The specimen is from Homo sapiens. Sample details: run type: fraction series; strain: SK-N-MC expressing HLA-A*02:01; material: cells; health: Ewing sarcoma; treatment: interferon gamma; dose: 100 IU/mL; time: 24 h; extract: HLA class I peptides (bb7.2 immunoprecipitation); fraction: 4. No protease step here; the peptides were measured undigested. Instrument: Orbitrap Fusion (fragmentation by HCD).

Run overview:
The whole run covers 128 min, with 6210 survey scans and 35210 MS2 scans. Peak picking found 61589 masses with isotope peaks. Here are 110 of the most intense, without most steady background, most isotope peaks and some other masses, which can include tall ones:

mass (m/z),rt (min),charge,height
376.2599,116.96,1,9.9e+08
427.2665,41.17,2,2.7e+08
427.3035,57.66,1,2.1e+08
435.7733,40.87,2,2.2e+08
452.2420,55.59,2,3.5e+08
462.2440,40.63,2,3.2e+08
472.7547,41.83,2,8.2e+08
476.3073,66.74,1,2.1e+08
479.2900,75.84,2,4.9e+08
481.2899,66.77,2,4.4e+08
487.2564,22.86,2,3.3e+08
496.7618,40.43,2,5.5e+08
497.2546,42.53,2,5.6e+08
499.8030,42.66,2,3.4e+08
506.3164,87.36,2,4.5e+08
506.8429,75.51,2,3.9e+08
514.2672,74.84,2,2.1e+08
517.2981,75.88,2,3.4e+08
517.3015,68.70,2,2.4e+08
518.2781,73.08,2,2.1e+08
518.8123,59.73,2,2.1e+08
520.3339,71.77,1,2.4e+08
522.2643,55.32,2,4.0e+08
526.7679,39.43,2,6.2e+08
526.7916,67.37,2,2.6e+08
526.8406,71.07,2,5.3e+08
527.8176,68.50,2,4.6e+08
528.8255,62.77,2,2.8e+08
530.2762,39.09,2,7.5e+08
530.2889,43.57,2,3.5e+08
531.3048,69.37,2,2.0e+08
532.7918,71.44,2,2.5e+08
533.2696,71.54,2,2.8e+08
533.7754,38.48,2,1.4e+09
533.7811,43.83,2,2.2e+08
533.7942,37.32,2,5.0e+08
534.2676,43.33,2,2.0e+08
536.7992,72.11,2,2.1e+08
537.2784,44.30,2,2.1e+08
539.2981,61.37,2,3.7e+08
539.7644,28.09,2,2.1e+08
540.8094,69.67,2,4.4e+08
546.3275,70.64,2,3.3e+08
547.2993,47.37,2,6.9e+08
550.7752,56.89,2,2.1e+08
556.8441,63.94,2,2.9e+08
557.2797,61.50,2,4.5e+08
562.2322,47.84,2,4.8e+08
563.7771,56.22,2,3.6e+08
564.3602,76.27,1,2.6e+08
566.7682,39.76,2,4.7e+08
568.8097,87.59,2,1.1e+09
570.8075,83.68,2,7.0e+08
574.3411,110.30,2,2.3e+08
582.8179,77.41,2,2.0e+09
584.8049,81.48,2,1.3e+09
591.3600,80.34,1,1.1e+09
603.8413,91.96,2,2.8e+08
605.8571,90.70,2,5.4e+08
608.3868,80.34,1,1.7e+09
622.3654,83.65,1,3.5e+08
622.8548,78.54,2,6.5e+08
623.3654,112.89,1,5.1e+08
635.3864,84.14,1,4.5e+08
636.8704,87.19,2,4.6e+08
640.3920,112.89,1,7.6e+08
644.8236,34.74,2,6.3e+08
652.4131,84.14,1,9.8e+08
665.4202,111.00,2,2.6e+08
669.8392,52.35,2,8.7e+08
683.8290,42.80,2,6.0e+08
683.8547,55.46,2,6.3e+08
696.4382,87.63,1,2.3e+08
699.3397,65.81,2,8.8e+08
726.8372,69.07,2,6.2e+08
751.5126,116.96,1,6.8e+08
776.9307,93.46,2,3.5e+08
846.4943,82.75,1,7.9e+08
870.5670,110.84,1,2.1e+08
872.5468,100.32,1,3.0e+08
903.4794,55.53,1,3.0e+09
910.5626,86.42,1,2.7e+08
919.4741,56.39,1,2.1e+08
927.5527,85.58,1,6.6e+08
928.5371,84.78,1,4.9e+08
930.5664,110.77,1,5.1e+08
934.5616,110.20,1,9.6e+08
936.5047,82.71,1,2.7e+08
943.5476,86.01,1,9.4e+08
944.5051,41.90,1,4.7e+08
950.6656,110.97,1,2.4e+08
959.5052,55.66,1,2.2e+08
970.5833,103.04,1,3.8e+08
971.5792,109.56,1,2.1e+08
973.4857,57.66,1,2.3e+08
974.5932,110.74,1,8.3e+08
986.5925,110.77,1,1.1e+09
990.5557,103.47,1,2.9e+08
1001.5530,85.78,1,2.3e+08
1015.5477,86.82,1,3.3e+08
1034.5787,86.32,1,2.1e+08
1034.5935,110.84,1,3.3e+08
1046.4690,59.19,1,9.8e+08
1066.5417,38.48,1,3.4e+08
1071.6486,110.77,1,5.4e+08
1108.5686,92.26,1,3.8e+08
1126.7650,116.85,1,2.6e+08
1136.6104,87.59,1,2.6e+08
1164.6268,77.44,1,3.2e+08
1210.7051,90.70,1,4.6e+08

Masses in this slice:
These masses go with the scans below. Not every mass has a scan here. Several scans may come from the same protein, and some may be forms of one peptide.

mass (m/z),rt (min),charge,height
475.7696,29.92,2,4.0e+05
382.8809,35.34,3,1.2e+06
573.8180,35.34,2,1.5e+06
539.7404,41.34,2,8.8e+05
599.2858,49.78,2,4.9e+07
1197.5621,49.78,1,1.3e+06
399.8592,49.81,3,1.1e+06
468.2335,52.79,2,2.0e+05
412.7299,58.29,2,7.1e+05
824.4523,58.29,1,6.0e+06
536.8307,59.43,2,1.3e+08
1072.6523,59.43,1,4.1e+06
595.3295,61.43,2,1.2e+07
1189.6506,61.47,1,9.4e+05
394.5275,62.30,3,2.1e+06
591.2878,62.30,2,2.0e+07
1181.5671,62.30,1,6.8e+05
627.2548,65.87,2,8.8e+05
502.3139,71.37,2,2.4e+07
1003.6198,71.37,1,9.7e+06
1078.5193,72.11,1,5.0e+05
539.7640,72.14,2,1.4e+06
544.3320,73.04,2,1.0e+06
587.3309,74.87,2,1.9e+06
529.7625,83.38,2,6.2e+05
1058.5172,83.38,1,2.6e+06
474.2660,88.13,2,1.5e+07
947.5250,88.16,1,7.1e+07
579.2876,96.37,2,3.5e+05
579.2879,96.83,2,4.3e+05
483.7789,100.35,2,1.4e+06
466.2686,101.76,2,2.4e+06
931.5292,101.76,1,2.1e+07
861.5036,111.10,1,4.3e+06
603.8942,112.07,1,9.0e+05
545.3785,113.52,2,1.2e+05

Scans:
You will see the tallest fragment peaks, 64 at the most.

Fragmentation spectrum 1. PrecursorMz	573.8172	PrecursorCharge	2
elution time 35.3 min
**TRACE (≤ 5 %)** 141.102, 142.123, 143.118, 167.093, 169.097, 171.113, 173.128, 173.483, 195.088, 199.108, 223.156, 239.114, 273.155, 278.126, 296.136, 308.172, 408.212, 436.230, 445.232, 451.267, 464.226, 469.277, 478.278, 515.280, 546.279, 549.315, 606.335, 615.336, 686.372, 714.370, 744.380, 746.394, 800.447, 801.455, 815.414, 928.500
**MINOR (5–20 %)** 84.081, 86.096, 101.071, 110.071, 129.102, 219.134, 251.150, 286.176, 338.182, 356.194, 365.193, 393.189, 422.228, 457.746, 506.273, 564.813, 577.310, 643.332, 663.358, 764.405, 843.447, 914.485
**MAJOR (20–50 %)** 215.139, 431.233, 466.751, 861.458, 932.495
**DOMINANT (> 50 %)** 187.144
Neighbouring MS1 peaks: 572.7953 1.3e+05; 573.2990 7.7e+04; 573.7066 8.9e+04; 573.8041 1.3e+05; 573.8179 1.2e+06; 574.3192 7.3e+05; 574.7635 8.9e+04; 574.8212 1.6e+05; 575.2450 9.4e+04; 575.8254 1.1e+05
Candidate: TIAPTGHLHTV
Posterior probability: 0.99
Protein: tRNA (adenine(58)-N(1))-methyltransferase catalytic subunit TRMT61A (TRMT61A, Q96FX7)
Matched peaks:
219.134  y(2)
356.194  y(3)
469.277  y(4)
606.335  y(5)
663.358  y(6)
764.405  y(7)
861.458  y(8)
431.233  y(8)(2+)
932.495  y(9)
466.751  y(9)(2+)
215.139  b(2)
286.176  b(3)
928.500  b(9)
515.280  b(10)(2+)
338.182  y(3)-H2O
451.267  y(4)-H2O
746.394  y(7)-H2O
843.447  y(8)-H2O
422.228  y(8)-H2O(2+)
914.485  y(9)-H2O
457.746  y(9)-H2O(2+)
506.273  b(10)-H2O(2+)
187.144  a(2)
564.813  parent-H2O(2+)
141.102  internal-AP-CO
167.093  internal-GH-CO
169.097  internal-AP
171.113  internal-PT-CO
195.088  internal-GH
199.108  internal-PT
223.156  internal-HL-CO
239.114  internal-HT
251.150  internal-HL
278.126  internal-TGH-H2O
296.136  internal-TGH
308.172  internal-GHL
393.189  internal-PTGH
445.232  internal-GHLH
643.332  internal-PTGHLH
86.096  L/I immonium
110.071  H immonium

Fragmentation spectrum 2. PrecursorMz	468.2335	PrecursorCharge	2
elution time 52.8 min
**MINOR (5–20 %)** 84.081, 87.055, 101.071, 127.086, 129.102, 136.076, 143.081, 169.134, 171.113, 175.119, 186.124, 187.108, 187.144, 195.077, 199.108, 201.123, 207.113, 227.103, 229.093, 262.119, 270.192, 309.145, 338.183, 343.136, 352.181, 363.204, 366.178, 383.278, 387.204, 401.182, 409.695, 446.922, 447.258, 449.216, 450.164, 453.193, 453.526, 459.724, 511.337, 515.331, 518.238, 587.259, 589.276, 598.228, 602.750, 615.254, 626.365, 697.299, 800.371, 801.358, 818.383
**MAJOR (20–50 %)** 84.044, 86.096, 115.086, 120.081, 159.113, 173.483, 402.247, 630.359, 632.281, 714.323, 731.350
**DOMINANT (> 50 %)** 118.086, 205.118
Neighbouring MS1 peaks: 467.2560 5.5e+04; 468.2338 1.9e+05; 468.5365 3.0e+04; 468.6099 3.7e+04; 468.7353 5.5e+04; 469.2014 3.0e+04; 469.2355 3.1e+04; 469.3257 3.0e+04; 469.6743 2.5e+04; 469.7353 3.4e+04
Candidate: AAFNNNVSV
Posterior probability: 0.99
Protein: Tubulin polyglutamylase complex subunit 1 (TPGS1, Q6ZTW0)
Matched peaks:
118.086  y(1)
205.118  y(2)
143.081  b(2)
518.238  b(5)
632.281  b(6)
731.350  b(7)
818.383  b(8)
187.108  y(2)-H2O
615.254  b(6)-NH3
714.323  b(7)-NH3
800.371  b(8)-H2O
801.358  b(8)-NH3
115.086  a(2)
459.724  parent-NH3(2+)
229.093  internal-NN
262.119  internal-FN
343.136  internal-NNN
87.055  N immonium
120.081  F immonium

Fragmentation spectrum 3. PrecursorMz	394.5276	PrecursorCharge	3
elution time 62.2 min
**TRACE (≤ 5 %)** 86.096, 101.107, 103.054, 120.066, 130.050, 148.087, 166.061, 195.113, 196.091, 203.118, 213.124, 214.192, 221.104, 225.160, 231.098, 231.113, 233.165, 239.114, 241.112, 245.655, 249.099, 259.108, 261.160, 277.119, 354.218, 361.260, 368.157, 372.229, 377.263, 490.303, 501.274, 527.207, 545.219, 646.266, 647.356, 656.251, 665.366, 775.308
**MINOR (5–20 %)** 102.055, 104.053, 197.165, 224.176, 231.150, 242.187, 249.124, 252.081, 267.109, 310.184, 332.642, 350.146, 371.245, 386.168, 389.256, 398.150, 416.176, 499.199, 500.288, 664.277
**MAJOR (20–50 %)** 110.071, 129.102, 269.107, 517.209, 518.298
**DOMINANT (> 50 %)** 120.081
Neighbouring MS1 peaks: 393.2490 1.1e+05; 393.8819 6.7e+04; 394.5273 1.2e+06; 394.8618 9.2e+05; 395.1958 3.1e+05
Candidate: KLFEFMHET
Posterior probability: 0.99
Protein: Exportin-1 (XPO1, O14980)
Matched peaks:
120.066  y(1)
386.168  y(3)
517.209  y(4)
259.108  y(4)(2+)
664.277  y(5)
332.642  y(5)(2+)
242.187  b(2)
389.256  b(3)
518.298  b(4)
665.366  b(5)
102.055  y(1)-H2O
231.098  y(2)-H2O
368.157  y(3)-H2O
499.199  y(4)-H2O
646.266  y(5)-H2O
775.308  y(6)-H2O
224.176  b(2)-H2O
225.160  b(2)-NH3
371.245  b(3)-H2O
372.229  b(3)-NH3
500.288  b(4)-H2O
501.274  b(4)-NH3
647.356  b(5)-H2O
101.107  a(1)
214.192  a(2)
361.260  a(3)
490.303  a(4)
233.165  internal-LF-CO
239.114  internal-HE-CO
241.112  internal-MH-CO
249.099  internal-HE-H2O
249.124  internal-FE-CO
261.160  internal-LF
267.109  internal-HE
269.107  internal-MH
277.119  internal-FE
398.150  internal-MHE
416.176  internal-FMH
545.219  internal-EFMH
86.096  L/I immonium
104.053  M immonium
110.071  H immonium
120.081  F immonium

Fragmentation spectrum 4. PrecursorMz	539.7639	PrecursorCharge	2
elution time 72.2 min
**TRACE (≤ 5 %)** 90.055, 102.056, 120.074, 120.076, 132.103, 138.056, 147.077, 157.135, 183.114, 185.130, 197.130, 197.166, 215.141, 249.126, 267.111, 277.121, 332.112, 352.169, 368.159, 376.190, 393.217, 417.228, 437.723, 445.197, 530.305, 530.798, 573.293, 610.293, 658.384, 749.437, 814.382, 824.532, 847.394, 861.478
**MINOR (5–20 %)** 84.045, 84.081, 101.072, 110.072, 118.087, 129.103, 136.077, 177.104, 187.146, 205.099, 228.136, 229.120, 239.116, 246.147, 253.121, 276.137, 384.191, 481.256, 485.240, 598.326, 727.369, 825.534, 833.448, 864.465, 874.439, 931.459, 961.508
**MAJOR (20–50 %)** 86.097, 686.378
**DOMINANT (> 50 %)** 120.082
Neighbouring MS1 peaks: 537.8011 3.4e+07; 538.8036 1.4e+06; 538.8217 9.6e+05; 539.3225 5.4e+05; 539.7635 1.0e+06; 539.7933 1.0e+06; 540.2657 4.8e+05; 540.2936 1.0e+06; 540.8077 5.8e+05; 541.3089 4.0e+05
Candidate: FGFEITHEV
Posterior probability: 0.99
Protein: Dynein axonemal light chain 4 (DNAL4, O96015)
Matched peaks:
118.087  y(1)
384.191  y(3)
485.240  y(4)
598.326  y(5)
727.369  y(6)
874.439  y(7)
437.723  y(7)(2+)
931.459  y(8)
205.099  b(2)
352.169  b(3)
229.120  y(2)-H2O
177.104  a(2)
187.146  internal-IT-CO
197.130  internal-IT-H2O
215.141  internal-IT
239.116  internal-TH
249.126  internal-FE-CO
267.111  internal-HE
277.121  internal-FE
368.159  internal-THE
84.045  E-H2O immonium
86.097  L/I immonium
102.056  E immonium
110.072  H immonium
120.082  F immonium

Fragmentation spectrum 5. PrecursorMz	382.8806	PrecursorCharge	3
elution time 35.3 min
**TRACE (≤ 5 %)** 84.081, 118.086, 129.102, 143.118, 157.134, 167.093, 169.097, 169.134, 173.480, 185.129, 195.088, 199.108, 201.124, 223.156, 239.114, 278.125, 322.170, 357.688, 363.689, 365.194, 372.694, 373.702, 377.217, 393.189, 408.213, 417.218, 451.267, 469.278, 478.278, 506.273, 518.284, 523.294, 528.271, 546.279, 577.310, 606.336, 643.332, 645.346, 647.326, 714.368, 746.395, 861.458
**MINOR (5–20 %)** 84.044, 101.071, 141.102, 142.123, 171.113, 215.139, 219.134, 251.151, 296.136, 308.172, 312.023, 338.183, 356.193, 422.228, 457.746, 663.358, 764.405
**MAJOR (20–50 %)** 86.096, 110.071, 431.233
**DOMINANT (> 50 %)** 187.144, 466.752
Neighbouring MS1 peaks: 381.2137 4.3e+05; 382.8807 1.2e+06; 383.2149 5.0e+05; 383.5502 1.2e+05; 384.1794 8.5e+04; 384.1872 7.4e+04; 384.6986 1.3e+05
The same neutral mass as scan 1, in a different charge state and at about the same time. Shared peaks include that scan's y(3), y(4), y(5), y(6), y(7), y(8), y(8)(2+) and y(9)(2+).
Candidate: TIAPTGHLHTV
Posterior probability: 0.99
Protein: tRNA (adenine(58)-N(1))-methyltransferase catalytic subunit TRMT61A (TRMT61A, Q96FX7)
Matched peaks:
118.086  y(1)
219.134  y(2)
356.193  y(3)
469.278  y(4)
606.336  y(5)
663.358  y(6)
764.405  y(7)
861.458  y(8)
431.233  y(8)(2+)
466.752  y(9)(2+)
523.294  y(10)(2+)
215.139  b(2)
201.124  y(2)-H2O
338.183  y(3)-H2O
451.267  y(4)-H2O
645.346  y(6)-H2O
746.395  y(7)-H2O
373.702  y(7)-H2O(2+)
422.228  y(8)-H2O(2+)
457.746  y(9)-H2O(2+)
506.273  b(10)-H2O(2+)
187.144  a(2)
141.102  internal-AP-CO
157.134  internal-IA-CO
167.093  internal-GH-CO
169.097  internal-AP
171.113  internal-PT-CO
185.129  internal-IA
195.088  internal-GH
199.108  internal-PT
223.156  internal-HL-CO
239.114  internal-HT
251.151  internal-HL
278.125  internal-TGH-H2O
296.136  internal-TGH
308.172  internal-GHL
393.189  internal-PTGH
643.332  internal-PTGHLH
86.096  L/I immonium
110.071  H immonium

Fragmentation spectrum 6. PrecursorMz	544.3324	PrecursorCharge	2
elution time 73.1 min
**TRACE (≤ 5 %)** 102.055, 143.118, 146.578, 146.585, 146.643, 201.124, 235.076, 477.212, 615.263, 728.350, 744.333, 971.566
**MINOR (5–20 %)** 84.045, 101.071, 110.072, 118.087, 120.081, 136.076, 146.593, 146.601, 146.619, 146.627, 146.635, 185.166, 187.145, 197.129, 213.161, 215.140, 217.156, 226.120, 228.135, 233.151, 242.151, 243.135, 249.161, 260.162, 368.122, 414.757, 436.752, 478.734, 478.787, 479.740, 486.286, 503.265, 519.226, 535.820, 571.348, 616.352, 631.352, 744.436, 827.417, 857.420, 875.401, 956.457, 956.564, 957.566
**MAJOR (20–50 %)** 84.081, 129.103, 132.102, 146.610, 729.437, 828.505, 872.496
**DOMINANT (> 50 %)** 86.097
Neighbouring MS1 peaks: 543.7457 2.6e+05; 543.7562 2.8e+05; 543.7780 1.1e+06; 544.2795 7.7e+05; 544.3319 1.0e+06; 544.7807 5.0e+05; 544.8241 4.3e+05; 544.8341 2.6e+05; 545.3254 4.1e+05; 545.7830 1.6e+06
Candidate: KLNM[+15.9949]ILVQI
Posterior probability: 0.90
Protein: Exportin-1 (XPO1, O14980)
Matched peaks:
132.102  y(1)
260.162  y(2)
503.265  b(4)
616.352  b(5)
729.437  b(6)
828.505  b(7)
414.757  b(7)(2+)
956.564  b(8)
478.787  b(8)(2+)
242.151  y(2)-H2O
243.135  y(2)-NH3
535.820  parent-NH3(2+)
84.045  Q-NH3 immonium
84.081  K-NH3 immonium
86.097  L/I immonium
101.071  Q immonium
957.566  b(8) iso1

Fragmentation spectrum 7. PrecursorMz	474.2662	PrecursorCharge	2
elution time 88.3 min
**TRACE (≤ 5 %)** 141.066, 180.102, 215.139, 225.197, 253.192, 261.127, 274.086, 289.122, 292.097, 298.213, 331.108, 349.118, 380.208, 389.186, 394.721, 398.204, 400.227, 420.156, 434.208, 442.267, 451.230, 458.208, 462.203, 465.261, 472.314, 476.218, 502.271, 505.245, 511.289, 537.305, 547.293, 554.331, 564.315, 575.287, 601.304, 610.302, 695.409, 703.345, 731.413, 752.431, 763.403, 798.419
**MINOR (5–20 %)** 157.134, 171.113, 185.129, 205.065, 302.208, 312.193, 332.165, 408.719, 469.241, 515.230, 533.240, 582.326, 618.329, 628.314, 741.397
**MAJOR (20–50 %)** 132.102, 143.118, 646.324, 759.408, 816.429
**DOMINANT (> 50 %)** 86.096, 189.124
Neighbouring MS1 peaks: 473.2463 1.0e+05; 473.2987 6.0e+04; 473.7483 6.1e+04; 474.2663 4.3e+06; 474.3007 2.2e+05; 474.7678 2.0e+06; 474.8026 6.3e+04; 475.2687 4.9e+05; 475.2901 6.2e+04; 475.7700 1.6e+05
Candidate: AIM[+15.9949]GSGILGL
Posterior probability: 0.99
Protein: Sodium-coupled neutral amino acid transporter 5 (SLC38A5, Q8WUX1) (or a close relative)
Matched peaks:
132.102  y(1)
189.124  y(2)
302.208  y(3)
472.314  y(5)
763.403  y(8)
185.129  b(2)
332.165  b(3)
389.186  b(4)
476.218  b(5)
533.240  b(6)
646.324  b(7)
759.408  b(8)
816.429  b(9)
171.113  y(2)-H2O
458.208  b(5)-H2O
469.241  b(6)-CH4SO
515.230  b(6)-H2O
582.326  b(7)-CH4SO
628.314  b(7)-H2O
695.409  b(8)-CH4SO
741.397  b(8)-H2O
752.431  b(9)-CH4SO
798.419  b(9)-H2O
157.134  a(2)
505.245  a(6)
618.329  a(7)
731.413  a(8)
442.267  parent-CH4SO(2+)
465.261  parent-H2O(2+)
205.065  internal-M[+15.9949]G
261.127  internal-IM[+15.9949]
274.086  internal-M[+15.9949]GS-H2O
292.097  internal-M[+15.9949]GS
349.118  internal-M[+15.9949]GSG
86.096  L/I immonium

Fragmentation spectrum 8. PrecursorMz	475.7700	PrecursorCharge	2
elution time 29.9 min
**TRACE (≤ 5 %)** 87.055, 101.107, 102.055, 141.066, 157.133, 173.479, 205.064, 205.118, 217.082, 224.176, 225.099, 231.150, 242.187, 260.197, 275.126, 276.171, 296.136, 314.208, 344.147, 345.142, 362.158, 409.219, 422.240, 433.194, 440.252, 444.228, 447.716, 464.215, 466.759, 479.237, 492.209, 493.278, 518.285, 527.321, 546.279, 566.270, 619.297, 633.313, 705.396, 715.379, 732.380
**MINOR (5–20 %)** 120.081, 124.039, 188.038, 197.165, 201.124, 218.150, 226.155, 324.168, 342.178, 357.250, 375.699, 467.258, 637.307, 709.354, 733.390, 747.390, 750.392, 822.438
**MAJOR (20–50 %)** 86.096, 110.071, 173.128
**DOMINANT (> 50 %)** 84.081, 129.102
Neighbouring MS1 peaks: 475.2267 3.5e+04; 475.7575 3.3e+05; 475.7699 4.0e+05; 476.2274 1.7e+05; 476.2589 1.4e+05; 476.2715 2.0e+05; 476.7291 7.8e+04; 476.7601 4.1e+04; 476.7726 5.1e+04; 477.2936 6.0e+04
Candidate: KLSEAGFKA
Posterior probability: 0.99
Protein: WD repeat-containing protein 47 (WDR47, O94967)
Matched peaks:
218.150  y(2)
422.240  y(4)
493.278  y(5)
709.354  y(7)
822.438  y(8)
242.187  b(2)
733.390  b(7)
201.124  y(2)-NH3
224.176  b(2)-H2O
440.252  b(4)-H2O
715.379  b(7)-H2O
101.107  a(1)
705.396  a(7)
467.258  parent-NH3(2+)
345.142  internal-SEAG
84.081  K-NH3 immonium
86.096  L/I immonium
102.055  E immonium
120.081  F immonium

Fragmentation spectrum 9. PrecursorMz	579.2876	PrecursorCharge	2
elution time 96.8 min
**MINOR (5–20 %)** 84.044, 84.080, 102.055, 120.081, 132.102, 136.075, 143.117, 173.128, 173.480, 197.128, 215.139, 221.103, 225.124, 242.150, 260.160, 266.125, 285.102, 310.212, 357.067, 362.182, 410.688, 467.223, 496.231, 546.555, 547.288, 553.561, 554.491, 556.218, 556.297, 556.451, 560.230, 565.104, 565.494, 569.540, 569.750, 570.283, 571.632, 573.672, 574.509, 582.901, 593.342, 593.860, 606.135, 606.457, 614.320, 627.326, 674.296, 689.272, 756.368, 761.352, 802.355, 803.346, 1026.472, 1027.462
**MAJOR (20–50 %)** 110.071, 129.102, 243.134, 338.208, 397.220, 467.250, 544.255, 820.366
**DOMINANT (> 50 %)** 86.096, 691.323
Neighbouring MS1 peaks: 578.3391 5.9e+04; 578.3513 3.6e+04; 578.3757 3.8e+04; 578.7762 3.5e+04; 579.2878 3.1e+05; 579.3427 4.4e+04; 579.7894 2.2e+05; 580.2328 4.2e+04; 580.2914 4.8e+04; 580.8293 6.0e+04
Candidate: [-17.0265]-QLLEFM[+15.9949]HQL
Posterior probability: 0.99
Protein: Rap guanine nucleotide exchange factor 2 (RAPGEF2, Q9Y4G8) (or a close relative)
Matched peaks:
132.102  y(1)
260.160  y(2)
397.220  y(3)
544.255  y(4)
691.323  y(5)
820.366  y(6)
410.688  y(6)(2+)
225.124  b(2)
338.208  b(3)
467.250  b(4)
614.320  b(5)
761.352  b(6)
1026.472  b(8)
242.150  y(2)-H2O
243.134  y(2)-NH3
627.326  y(5)-CH4SO
674.296  y(5)-NH3
756.368  y(6)-CH4SO
802.355  y(6)-H2O
803.346  y(6)-NH3
84.044  a(1)
197.128  a(2)
310.212  a(3)
547.288  parent-CH4SO(2+)
570.283  parent-H2O(2+)
266.125  internal-HQ
285.102  internal-M[+15.9949]H
560.230  internal-FM[+15.9949]HQ
86.096  L/I immonium
102.055  E immonium
110.071  H immonium
120.081  F immonium

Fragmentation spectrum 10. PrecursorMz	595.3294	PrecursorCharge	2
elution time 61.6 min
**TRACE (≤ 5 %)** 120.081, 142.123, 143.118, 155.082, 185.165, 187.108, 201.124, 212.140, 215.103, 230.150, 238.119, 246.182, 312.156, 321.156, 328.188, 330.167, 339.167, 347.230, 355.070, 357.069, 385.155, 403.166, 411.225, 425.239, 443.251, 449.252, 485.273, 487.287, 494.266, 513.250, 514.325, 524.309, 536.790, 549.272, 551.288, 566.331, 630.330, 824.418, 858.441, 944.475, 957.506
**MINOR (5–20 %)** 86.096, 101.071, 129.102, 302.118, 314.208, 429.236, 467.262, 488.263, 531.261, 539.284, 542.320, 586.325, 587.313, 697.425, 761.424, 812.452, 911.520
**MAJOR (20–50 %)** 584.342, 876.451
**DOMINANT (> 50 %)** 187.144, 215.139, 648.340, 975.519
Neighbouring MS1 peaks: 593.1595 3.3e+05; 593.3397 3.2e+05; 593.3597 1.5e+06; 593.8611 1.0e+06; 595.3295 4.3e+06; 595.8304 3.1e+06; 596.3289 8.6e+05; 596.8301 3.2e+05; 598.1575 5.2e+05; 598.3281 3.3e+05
Candidate: TLVDLPGM[+15.9949]TKV
Posterior probability: 0.99
Protein: Dynamin-1-like protein (DNM1L, O00429) (or a close relative)
Matched peaks:
246.182  y(2)
347.230  y(3)
494.266  y(4)
551.288  y(5)
648.340  y(6)
761.424  y(7)
876.451  y(8)
975.519  y(9)
488.263  y(9)(2+)
215.139  b(2)
314.208  b(3)
429.236  b(4)
542.320  b(5)
944.475  b(9)
536.790  b(10)(2+)
487.287  y(5)-CH4SO
584.342  y(6)-CH4SO
630.330  y(6)-H2O
697.425  y(7)-CH4SO
812.452  y(8)-CH4SO
858.441  y(8)-H2O
911.520  y(9)-CH4SO
957.506  y(9)-H2O
411.225  b(4)-H2O
524.309  b(5)-H2O
187.144  a(2)
514.325  a(5)
586.325  parent-H2O(2+)
155.082  internal-PG
187.108  internal-VD-CO
212.140  internal-TK-H2O
215.103  internal-VD
230.150  internal-TK
302.118  internal-PGM[+15.9949]
328.188  internal-LVD
403.166  internal-PGM[+15.9949]T
425.239  internal-VDLP
531.261  internal-PGM[+15.9949]TK
86.096  L/I immonium

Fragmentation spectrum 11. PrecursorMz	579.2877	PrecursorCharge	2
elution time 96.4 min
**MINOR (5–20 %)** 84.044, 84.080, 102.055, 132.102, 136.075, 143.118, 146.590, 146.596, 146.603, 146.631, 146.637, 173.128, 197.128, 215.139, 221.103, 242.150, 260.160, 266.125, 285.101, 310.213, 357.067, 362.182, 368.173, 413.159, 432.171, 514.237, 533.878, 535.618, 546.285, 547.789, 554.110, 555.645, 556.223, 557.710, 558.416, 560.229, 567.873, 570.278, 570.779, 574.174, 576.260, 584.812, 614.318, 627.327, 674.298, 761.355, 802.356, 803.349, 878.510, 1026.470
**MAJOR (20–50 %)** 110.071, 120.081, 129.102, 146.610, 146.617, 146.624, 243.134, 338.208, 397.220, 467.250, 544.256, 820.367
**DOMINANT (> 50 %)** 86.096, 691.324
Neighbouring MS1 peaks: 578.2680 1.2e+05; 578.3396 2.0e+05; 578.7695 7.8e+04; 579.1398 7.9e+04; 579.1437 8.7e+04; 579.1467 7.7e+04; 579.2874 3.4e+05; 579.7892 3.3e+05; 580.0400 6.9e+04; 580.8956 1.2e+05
The same precursor as scan 9 and at about the same time. The peaks in common include scan 9's b(6), b(8), y(1), y(2), y(3), y(4), y(5) and y(6).
Candidate: [-17.0265]-QLLEFM[+15.9949]HQL
Posterior probability: 0.99
Protein: Rap guanine nucleotide exchange factor 2 (RAPGEF2, Q9Y4G8) (or a close relative)
Matched peaks:
132.102  y(1)
260.160  y(2)
397.220  y(3)
544.256  y(4)
691.324  y(5)
820.367  y(6)
338.208  b(3)
467.250  b(4)
614.318  b(5)
761.355  b(6)
1026.470  b(8)
242.150  y(2)-H2O
243.134  y(2)-NH3
627.327  y(5)-CH4SO
674.298  y(5)-NH3
802.356  y(6)-H2O
84.044  a(1)
197.128  a(2)
310.213  a(3)
570.278  parent-H2O(2+)
570.779  parent-NH3(2+)
266.125  internal-HQ
285.101  internal-M[+15.9949]H
413.159  internal-M[+15.9949]HQ
432.171  internal-FM[+15.9949]H
560.229  internal-FM[+15.9949]HQ
86.096  L/I immonium
102.055  E immonium
110.071  H immonium
120.081  F immonium

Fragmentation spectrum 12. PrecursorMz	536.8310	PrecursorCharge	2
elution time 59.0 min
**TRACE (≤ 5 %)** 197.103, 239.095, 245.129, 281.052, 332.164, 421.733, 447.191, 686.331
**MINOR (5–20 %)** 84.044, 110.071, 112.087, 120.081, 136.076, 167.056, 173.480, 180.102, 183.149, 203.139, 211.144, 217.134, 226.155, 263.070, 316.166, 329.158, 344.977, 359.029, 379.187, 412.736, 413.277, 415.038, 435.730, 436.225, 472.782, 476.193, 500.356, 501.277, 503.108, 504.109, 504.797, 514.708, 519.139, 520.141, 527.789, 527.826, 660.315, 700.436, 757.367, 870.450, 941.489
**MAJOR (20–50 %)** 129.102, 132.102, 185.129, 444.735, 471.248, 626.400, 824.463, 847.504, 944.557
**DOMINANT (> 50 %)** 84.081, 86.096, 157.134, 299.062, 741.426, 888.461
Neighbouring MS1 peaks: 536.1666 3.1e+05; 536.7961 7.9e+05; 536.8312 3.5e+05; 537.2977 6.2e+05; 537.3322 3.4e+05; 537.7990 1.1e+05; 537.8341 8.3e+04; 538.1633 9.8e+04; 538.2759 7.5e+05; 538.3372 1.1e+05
Candidate: KPFAEVRIL
Posterior probability: 0.99
Protein: Peptidyl-prolyl cis-trans isomerase G (PPIG, Q13427)
Matched peaks:
132.102  y(1)
500.356  y(4)
700.436  y(6)
847.504  y(7)
944.557  y(8)
472.782  y(8)(2+)
226.155  b(2)
527.826  parent-H2O(2+)
316.166  internal-PFA
84.044  E-H2O immonium
84.081  K-NH3 immonium
86.096  L/I immonium
112.087  R-NH3 immonium
120.081  F immonium

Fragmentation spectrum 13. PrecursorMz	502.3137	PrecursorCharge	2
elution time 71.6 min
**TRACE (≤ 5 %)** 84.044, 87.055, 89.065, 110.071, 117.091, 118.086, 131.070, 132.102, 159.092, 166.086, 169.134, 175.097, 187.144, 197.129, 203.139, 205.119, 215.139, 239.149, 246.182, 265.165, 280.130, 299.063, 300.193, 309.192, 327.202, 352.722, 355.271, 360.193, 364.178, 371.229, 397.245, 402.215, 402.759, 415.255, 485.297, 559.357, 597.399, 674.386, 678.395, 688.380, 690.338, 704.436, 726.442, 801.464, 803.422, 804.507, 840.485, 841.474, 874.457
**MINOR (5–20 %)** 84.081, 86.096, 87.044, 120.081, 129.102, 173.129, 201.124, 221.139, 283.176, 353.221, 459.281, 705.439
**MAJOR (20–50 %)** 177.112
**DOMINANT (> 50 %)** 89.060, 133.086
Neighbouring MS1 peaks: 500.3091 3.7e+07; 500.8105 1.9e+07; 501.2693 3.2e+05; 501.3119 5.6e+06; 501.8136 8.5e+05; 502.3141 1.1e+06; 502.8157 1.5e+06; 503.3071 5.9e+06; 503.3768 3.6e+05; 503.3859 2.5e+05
Candidate: SLVPVYVKV
Posterior probability: 0.90
Protein: Activity-dependent neuroprotector homeobox protein 2 (ADNP2, Q6IQ32)
Matched peaks:
118.086  y(1)
246.182  y(2)
704.436  y(6)
352.722  y(6)(2+)
201.124  b(2)
300.193  b(3)
397.245  b(4)
173.129  a(2)
84.081  K-NH3 immonium
86.096  L/I immonium

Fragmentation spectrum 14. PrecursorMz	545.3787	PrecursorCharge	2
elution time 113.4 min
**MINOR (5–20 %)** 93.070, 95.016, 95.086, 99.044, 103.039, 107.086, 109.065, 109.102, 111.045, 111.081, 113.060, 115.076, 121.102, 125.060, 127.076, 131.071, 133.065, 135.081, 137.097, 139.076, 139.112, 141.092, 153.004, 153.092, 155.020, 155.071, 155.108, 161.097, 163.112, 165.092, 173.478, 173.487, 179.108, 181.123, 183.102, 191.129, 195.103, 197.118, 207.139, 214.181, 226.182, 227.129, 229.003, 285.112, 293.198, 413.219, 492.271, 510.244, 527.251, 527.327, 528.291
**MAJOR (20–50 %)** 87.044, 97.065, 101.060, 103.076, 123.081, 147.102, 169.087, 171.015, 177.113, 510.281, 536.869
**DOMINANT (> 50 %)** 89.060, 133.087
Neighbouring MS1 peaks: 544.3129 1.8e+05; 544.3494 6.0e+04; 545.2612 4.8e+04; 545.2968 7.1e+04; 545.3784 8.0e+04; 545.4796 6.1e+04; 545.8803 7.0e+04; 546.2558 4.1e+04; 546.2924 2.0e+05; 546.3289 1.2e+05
Candidate: not identified

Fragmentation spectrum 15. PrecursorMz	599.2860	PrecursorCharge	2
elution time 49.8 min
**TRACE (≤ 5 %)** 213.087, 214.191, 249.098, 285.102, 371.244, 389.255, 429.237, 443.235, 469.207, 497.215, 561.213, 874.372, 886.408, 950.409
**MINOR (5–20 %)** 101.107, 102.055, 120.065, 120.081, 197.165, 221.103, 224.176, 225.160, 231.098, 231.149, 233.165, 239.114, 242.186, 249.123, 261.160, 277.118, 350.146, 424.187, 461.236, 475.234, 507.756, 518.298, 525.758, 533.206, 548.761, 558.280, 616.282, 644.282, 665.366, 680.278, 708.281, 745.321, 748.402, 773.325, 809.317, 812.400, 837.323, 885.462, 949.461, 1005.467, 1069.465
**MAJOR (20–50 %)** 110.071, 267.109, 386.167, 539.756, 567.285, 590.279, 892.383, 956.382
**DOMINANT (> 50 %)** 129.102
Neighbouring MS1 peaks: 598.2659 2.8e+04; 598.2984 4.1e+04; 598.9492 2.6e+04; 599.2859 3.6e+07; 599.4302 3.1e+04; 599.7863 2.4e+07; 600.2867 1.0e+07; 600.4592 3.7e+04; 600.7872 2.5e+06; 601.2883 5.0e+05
Compared with scan 3, this peptide measures about 16.00 Da heavier. Shared peaks include scan 3's b(2), b(3), b(4), b(5), y(1) and y(3). Moved by the same mass: scan 3's y(4) to 533.206, y(5) to 680.278.
Candidate: KLFEFM[+15.9949]HET
Posterior probability: 0.99
Protein: Exportin-1 (XPO1, O14980)
Matched peaks:
120.065  y(1)
386.167  y(3)
533.206  y(4)
680.278  y(5)
809.317  y(6)
956.382  y(7)
1069.465  y(8)
242.186  b(2)
389.255  b(3)
518.298  b(4)
665.366  b(5)
812.400  b(6)
949.461  b(7)
475.234  b(7)(2+)
539.756  b(8)(2+)
102.055  y(1)-H2O
231.098  y(2)-H2O
469.207  y(4)-CH4SO
745.321  y(6)-CH4SO
892.383  y(7)-CH4SO
1005.467  y(8)-CH4SO
224.176  b(2)-H2O
225.160  b(2)-NH3
371.244  b(3)-H2O
748.402  b(6)-CH4SO
885.462  b(7)-CH4SO
101.107  a(1)
214.191  a(2)
567.285  parent-CH4SO(2+)
590.279  parent-H2O(2+)
233.165  internal-LF-CO
239.114  internal-HE-CO
249.098  internal-HE-H2O
249.123  internal-FE-CO
261.160  internal-LF
267.109  internal-HE
277.118  internal-FE
285.102  internal-M[+15.9949]H
424.187  internal-FEF
561.213  internal-EFM[+15.9949]H
110.071  H immonium
120.081  F immonium

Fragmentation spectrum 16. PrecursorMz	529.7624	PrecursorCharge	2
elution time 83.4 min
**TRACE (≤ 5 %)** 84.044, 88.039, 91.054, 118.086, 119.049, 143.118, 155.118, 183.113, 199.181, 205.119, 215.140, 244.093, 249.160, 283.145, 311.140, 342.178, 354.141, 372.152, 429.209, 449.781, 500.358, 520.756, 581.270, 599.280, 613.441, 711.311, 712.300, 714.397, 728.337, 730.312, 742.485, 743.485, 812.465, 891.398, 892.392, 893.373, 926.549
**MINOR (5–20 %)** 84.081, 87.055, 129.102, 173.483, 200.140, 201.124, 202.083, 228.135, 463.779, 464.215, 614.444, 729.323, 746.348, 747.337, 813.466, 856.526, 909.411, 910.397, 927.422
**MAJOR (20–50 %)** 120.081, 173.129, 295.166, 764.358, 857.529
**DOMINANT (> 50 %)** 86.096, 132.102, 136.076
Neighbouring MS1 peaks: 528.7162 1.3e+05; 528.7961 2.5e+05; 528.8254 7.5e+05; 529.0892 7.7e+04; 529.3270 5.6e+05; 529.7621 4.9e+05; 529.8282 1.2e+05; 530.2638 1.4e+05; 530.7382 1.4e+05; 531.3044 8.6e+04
Candidate: NLNSSTFYI
Posterior probability: 0.99
Protein: Anoctamin-4 (ANO4, Q32M45)
Matched peaks:
132.102  y(1)
295.166  y(2)
228.135  b(2)
342.178  b(3)
429.209  b(4)
764.358  b(7)
927.422  b(8)
599.280  b(6)-H2O
746.348  b(7)-H2O
747.337  b(7)-NH3
909.411  b(8)-H2O
910.397  b(8)-NH3
87.055  a(1)
200.140  a(2)
520.756  parent-H2O(2+)
202.083  internal-NS
283.145  internal-FY-CO
311.140  internal-FY
86.096  L/I immonium
120.081  F immonium
136.076  Y immonium
Probable second peptide in the scan: SLNELRVLL (2+), giving b(2) 201.124, y(4) 500.358, y(5) 613.441, y(6) 742.485, b(7) 812.465, y(7) 856.526

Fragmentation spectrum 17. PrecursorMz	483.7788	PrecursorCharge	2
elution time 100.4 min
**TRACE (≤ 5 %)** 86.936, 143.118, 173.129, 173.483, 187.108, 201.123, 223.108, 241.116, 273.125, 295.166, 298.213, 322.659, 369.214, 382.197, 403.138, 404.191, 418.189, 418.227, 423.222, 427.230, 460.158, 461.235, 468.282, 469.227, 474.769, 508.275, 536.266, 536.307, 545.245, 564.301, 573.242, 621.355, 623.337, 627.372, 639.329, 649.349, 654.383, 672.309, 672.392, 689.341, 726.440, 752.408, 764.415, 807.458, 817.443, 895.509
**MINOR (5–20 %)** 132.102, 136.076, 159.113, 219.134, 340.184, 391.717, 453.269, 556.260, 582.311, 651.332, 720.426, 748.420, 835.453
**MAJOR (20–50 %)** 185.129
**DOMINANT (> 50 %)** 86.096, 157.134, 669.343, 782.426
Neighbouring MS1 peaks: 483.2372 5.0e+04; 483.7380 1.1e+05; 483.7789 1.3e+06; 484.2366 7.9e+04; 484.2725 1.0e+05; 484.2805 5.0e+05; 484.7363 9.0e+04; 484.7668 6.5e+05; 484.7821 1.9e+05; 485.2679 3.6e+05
Candidate: IALLSSYSI
Posterior probability: 0.95
Protein: Sodium-coupled neutral amino acid transporter 5 (SLC38A5, Q8WUX1)
Matched peaks:
132.102  y(1)
219.134  y(2)
382.197  y(3)
469.227  y(4)
556.260  y(5)
669.343  y(6)
782.426  y(7)
185.129  b(2)
298.213  b(3)
748.420  b(7)
835.453  b(8)
201.123  y(2)-H2O
651.332  y(6)-H2O
764.415  y(7)-H2O
817.443  b(8)-H2O
157.134  a(2)
720.426  a(7)
807.458  a(8)
474.769  parent-H2O(2+)
86.096  L/I immonium
136.076  Y immonium

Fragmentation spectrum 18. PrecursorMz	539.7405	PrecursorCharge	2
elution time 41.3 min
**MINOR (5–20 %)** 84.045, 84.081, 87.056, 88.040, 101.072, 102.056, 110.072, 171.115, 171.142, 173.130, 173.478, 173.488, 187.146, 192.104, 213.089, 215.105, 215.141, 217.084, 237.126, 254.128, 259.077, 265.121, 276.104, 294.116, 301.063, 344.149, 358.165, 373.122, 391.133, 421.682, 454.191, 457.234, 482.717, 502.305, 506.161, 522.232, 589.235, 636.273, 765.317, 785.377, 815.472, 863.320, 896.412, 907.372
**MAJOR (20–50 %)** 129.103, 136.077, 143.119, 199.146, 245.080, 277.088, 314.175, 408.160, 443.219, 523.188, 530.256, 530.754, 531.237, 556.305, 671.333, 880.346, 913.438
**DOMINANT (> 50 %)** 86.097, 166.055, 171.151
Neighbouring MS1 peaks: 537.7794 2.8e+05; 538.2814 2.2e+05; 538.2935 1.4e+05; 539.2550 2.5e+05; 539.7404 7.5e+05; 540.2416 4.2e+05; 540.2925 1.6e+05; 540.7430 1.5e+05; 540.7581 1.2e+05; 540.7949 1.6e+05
Candidate: VVDELDNQM[+15.9949]
Posterior probability: 0.99
Protein: Adenylate kinase isoenzyme 6 (AK6, Q9Y3D8)
Matched peaks:
166.055  y(1)
294.116  y(2)
408.160  y(3)
523.188  y(4)
636.273  y(5)
765.317  y(6)
880.346  y(7)
199.146  b(2)
314.175  b(3)
443.219  b(4)
556.305  b(5)
671.333  b(6)
785.377  b(7)
913.438  b(8)
276.104  y(2)-H2O
277.088  y(2)-NH3
391.133  y(3)-NH3
506.161  y(4)-NH3
863.320  y(7)-NH3
896.412  b(8)-NH3
171.151  a(2)
531.237  parent-NH3(2+)
215.105  internal-VD
217.084  internal-DE-CO
245.080  internal-DE
344.149  internal-VDE
358.165  internal-DEL
457.234  internal-VDEL
84.045  E-H2O immonium
86.097  L/I immonium
87.056  N immonium
88.040  D immonium
101.072  Q immonium
102.056  E immonium

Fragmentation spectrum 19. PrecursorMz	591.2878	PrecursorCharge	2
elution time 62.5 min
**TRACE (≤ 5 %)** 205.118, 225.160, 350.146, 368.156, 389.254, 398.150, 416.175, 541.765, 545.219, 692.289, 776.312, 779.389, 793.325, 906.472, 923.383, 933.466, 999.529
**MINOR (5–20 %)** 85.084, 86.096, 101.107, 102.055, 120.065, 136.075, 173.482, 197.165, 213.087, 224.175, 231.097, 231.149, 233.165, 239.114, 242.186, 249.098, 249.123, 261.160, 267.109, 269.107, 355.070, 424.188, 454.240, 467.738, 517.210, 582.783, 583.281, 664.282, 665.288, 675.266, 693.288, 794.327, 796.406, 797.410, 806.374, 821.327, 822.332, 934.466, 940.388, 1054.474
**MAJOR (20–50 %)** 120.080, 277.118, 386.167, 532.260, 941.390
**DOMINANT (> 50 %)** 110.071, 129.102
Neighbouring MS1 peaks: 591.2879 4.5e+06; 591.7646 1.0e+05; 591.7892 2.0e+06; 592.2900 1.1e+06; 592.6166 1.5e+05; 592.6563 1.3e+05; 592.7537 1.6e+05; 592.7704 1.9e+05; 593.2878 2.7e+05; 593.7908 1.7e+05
The same neutral mass as scan 3, in a different charge state and at about the same time. The peaks in common include scan 3's b(2), b(3), y(1), y(3), y(4) and y(5).
Candidate: KLFEFMHET
Posterior probability: 0.99
Protein: Exportin-1 (XPO1, O14980)
Matched peaks:
120.065  y(1)
386.167  y(3)
517.210  y(4)
664.282  y(5)
793.325  y(6)
940.388  y(7)
242.186  b(2)
389.254  b(3)
796.406  b(6)
933.466  b(7)
102.055  y(1)-H2O
231.097  y(2)-H2O
368.156  y(3)-H2O
224.175  b(2)-H2O
225.160  b(2)-NH3
101.107  a(1)
398.150  internal-MHE
416.175  internal-FMH
424.188  internal-FEF
545.219  internal-EFMH
86.096  L/I immonium
110.071  H immonium
120.080  F immonium

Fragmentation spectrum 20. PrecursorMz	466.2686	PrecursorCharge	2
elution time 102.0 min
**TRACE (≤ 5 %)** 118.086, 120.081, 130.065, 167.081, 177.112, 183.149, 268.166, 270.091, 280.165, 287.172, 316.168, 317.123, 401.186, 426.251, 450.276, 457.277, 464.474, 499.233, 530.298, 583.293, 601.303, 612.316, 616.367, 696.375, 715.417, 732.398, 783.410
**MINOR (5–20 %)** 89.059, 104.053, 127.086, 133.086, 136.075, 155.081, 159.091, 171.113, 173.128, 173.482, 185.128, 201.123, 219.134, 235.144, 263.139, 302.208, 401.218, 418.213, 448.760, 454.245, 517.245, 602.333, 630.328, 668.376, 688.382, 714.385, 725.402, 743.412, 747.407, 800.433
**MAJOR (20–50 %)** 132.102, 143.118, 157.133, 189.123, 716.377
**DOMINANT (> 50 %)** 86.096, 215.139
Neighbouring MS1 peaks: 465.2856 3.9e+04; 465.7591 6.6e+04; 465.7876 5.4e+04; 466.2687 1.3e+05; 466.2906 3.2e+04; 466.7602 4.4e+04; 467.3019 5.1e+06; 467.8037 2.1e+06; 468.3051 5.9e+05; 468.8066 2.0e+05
Compared with scan 7, this peptide measures about 16.00 Da lighter. The peaks in common include that scan's b(2), y(1), y(2) and y(3). Shifted by that mass: scan 7's b(3) to 316.168, b(6) to 517.245, b(7) to 630.328, b(8) to 743.412, b(9) to 800.433.
Candidate: AIMGSGILGL
Posterior probability: 0.99
Protein: Sodium-coupled neutral amino acid transporter 5 (SLC38A5, Q8WUX1) (or a close relative)
Matched peaks:
132.102  y(1)
189.123  y(2)
302.208  y(3)
616.367  y(7)
747.407  y(8)
185.128  b(2)
316.168  b(3)
517.245  b(6)
630.328  b(7)
743.412  b(8)
800.433  b(9)
171.113  y(2)-H2O
499.233  b(6)-H2O
612.316  b(7)-H2O
725.402  b(8)-H2O
157.133  a(2)
602.333  a(7)
715.417  a(8)
86.096  L/I immonium
104.053  M immonium

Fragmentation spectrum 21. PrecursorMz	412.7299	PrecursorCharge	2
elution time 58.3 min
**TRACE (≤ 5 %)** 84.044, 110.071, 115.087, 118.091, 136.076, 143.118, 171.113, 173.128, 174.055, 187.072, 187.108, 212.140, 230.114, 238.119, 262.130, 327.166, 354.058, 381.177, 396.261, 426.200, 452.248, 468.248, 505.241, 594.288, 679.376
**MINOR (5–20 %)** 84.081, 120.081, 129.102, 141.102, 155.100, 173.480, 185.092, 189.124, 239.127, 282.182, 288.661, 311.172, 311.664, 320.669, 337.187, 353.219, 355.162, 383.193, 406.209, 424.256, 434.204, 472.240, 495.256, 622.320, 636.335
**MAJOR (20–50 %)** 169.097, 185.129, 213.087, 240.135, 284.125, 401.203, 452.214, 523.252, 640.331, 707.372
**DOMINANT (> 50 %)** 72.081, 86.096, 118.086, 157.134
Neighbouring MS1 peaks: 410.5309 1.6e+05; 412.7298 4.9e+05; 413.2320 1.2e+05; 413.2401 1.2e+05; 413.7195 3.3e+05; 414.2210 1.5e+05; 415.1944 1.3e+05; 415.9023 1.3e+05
Candidate: PAAADPLAV
Posterior probability: 0.95
Protein: PR domain zinc finger protein 8 (PRDM8, Q9NQV8)
Matched peaks:
118.086  y(1)
189.124  y(2)
169.097  b(2)
240.135  b(3)
311.172  b(4)
426.200  b(5)
523.252  b(6)
636.335  b(7)
707.372  b(8)
171.113  y(2)-H2O
505.241  b(6)-H2O
141.102  a(2)
212.140  a(3)
495.256  a(6)
679.376  a(8)
157.134  internal-LA-CO
185.092  internal-DP-CO
185.129  internal-LA
187.072  internal-AD
213.087  internal-DP
282.182  internal-PLA
284.125  internal-ADP
355.162  internal-AADP
72.081  V immonium
86.096  L/I immonium

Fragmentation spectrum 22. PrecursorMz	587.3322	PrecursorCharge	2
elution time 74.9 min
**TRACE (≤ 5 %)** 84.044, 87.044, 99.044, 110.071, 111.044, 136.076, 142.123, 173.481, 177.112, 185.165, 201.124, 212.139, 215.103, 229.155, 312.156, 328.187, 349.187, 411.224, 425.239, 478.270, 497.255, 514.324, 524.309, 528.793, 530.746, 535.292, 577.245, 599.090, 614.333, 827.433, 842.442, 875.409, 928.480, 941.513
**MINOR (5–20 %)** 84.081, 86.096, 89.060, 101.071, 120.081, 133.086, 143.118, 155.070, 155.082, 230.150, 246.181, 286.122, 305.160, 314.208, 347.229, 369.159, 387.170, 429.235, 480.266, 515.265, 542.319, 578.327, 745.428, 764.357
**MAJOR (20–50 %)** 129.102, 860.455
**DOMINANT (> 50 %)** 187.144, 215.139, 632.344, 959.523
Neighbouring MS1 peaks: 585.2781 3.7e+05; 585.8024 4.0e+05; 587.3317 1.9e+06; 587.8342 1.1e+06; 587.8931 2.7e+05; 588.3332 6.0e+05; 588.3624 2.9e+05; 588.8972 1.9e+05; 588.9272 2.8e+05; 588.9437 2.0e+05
Compared with scan 10, the neutral mass is about 15.99 Da lighter. The peaks in common include scan 10's b(2), b(3), b(4), b(5), y(2) and y(3). Moved by the same mass, divided by the ion's charge: that scan's b(9) to 928.480, b(10)(2+) to 528.793, y(4) to 478.270, y(5) to 535.292, y(6) to 632.344.
Candidate: TLVDLPGMTKV
Posterior probability: 0.99
Protein: Dynamin-1-like protein (DNM1L, O00429) (or a close relative)
Matched peaks:
246.181  y(2)
347.229  y(3)
478.270  y(4)
535.292  y(5)
632.344  y(6)
745.428  y(7)
860.455  y(8)
959.523  y(9)
480.266  y(9)(2+)
215.139  b(2)
314.208  b(3)
429.235  b(4)
542.319  b(5)
827.433  b(8)
928.480  b(9)
528.793  b(10)(2+)
229.155  y(2)-NH3
614.333  y(6)-H2O
842.442  y(8)-H2O
941.513  y(9)-H2O
411.224  b(4)-H2O
524.309  b(5)-H2O
187.144  a(2)
514.324  a(5)
578.327  parent-H2O(2+)
155.082  internal-PG
212.139  internal-TK-H2O
215.103  internal-VD
230.150  internal-TK
286.122  internal-PGM
328.187  internal-LVD
387.170  internal-PGMT
425.239  internal-VDLP
515.265  internal-PGMTK
84.081  K-NH3 immonium
86.096  L/I immonium

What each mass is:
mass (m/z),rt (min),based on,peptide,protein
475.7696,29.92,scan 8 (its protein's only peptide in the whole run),KLSEAGFKA,WDR47 (rests on one peptide)
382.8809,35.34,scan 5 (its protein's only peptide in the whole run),TIAPTGHLHTV,TRMT61A (rests on one peptide)
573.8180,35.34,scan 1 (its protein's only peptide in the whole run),TIAPTGHLHTV,TRMT61A (rests on one peptide)
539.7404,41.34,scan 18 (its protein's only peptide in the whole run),VVDELDNQM[+15.9949],AK6 (rests on one peptide)
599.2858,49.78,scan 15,KLFEFM[+15.9949]HET,XPO1
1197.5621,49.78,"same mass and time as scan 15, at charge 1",KLFEFM[+15.9949]HET,XPO1
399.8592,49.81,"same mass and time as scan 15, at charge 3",KLFEFM[+15.9949]HET,XPO1
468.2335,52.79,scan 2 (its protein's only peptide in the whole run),AAFNNNVSV,TPGS1 (rests on one peptide)
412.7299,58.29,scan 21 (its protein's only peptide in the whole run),PAAADPLAV,PRDM8 (rests on one peptide)
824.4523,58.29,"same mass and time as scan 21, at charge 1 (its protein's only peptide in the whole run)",PAAADPLAV,PRDM8 (rests on one peptide)
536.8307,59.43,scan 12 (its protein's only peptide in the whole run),KPFAEVRIL,PPIG (rests on one peptide)
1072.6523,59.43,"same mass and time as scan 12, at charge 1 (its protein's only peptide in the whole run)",KPFAEVRIL,PPIG (rests on one peptide)
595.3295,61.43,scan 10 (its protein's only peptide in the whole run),TLVDLPGM[+15.9949]TKV,DNM1L (or a close relative) (rests on one peptide)
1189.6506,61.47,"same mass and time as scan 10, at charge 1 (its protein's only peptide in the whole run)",TLVDLPGM[+15.9949]TKV,DNM1L (or a close relative) (rests on one peptide)
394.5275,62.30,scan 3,KLFEFMHET,XPO1
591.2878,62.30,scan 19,KLFEFMHET,XPO1
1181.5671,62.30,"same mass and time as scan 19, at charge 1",KLFEFMHET,XPO1
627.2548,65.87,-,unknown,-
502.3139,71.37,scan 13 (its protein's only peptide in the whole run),SLVPVYVKV,ADNP2 (rests on one peptide)
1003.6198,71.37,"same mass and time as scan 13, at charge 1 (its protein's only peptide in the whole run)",SLVPVYVKV,ADNP2 (rests on one peptide)
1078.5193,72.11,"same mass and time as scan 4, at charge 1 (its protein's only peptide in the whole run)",FGFEITHEV,DNAL4 (rests on one peptide)
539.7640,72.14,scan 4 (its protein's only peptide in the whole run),FGFEITHEV,DNAL4 (rests on one peptide)
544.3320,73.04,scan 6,KLNM[+15.9949]ILVQI,XPO1
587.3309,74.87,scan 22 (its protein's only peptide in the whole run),TLVDLPGMTKV,DNM1L (or a close relative) (rests on one peptide)
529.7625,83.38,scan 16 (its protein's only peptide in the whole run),NLNSSTFYI,ANO4 (rests on one peptide)
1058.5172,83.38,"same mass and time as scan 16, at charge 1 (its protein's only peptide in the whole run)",NLNSSTFYI,ANO4 (rests on one peptide)
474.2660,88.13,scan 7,AIM[+15.9949]GSGILGL,SLC38A5 (or a close relative)
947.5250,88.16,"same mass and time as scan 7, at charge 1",AIM[+15.9949]GSGILGL,SLC38A5 (or a close relative)
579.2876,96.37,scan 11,[-17.0265]-QLLEFM[+15.9949]HQL,RAPGEF2 (or a close relative)
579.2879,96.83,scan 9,[-17.0265]-QLLEFM[+15.9949]HQL,RAPGEF2 (or a close relative)
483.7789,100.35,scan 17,IALLSSYSI,SLC38A5
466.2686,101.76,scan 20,AIMGSGILGL,SLC38A5 (or a close relative)
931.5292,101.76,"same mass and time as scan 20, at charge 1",AIMGSGILGL,SLC38A5 (or a close relative)
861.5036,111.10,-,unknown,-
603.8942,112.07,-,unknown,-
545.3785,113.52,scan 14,unknown,-

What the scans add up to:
- Scans 3, 6, 15 and 19: 2 peptides of Exportin-1 (XPO1, O14980). These scans cover residues 129-137 and 568-576 of its 1071 residues.
- Scans 7, 17 and 20: 2 peptides of Sodium-coupled neutral amino acid transporter 5 (SLC38A5, Q8WUX1). These scans cover residues 60-69 and 88-96 of its 472 residues. 1 of the peptides could also come from a close relative.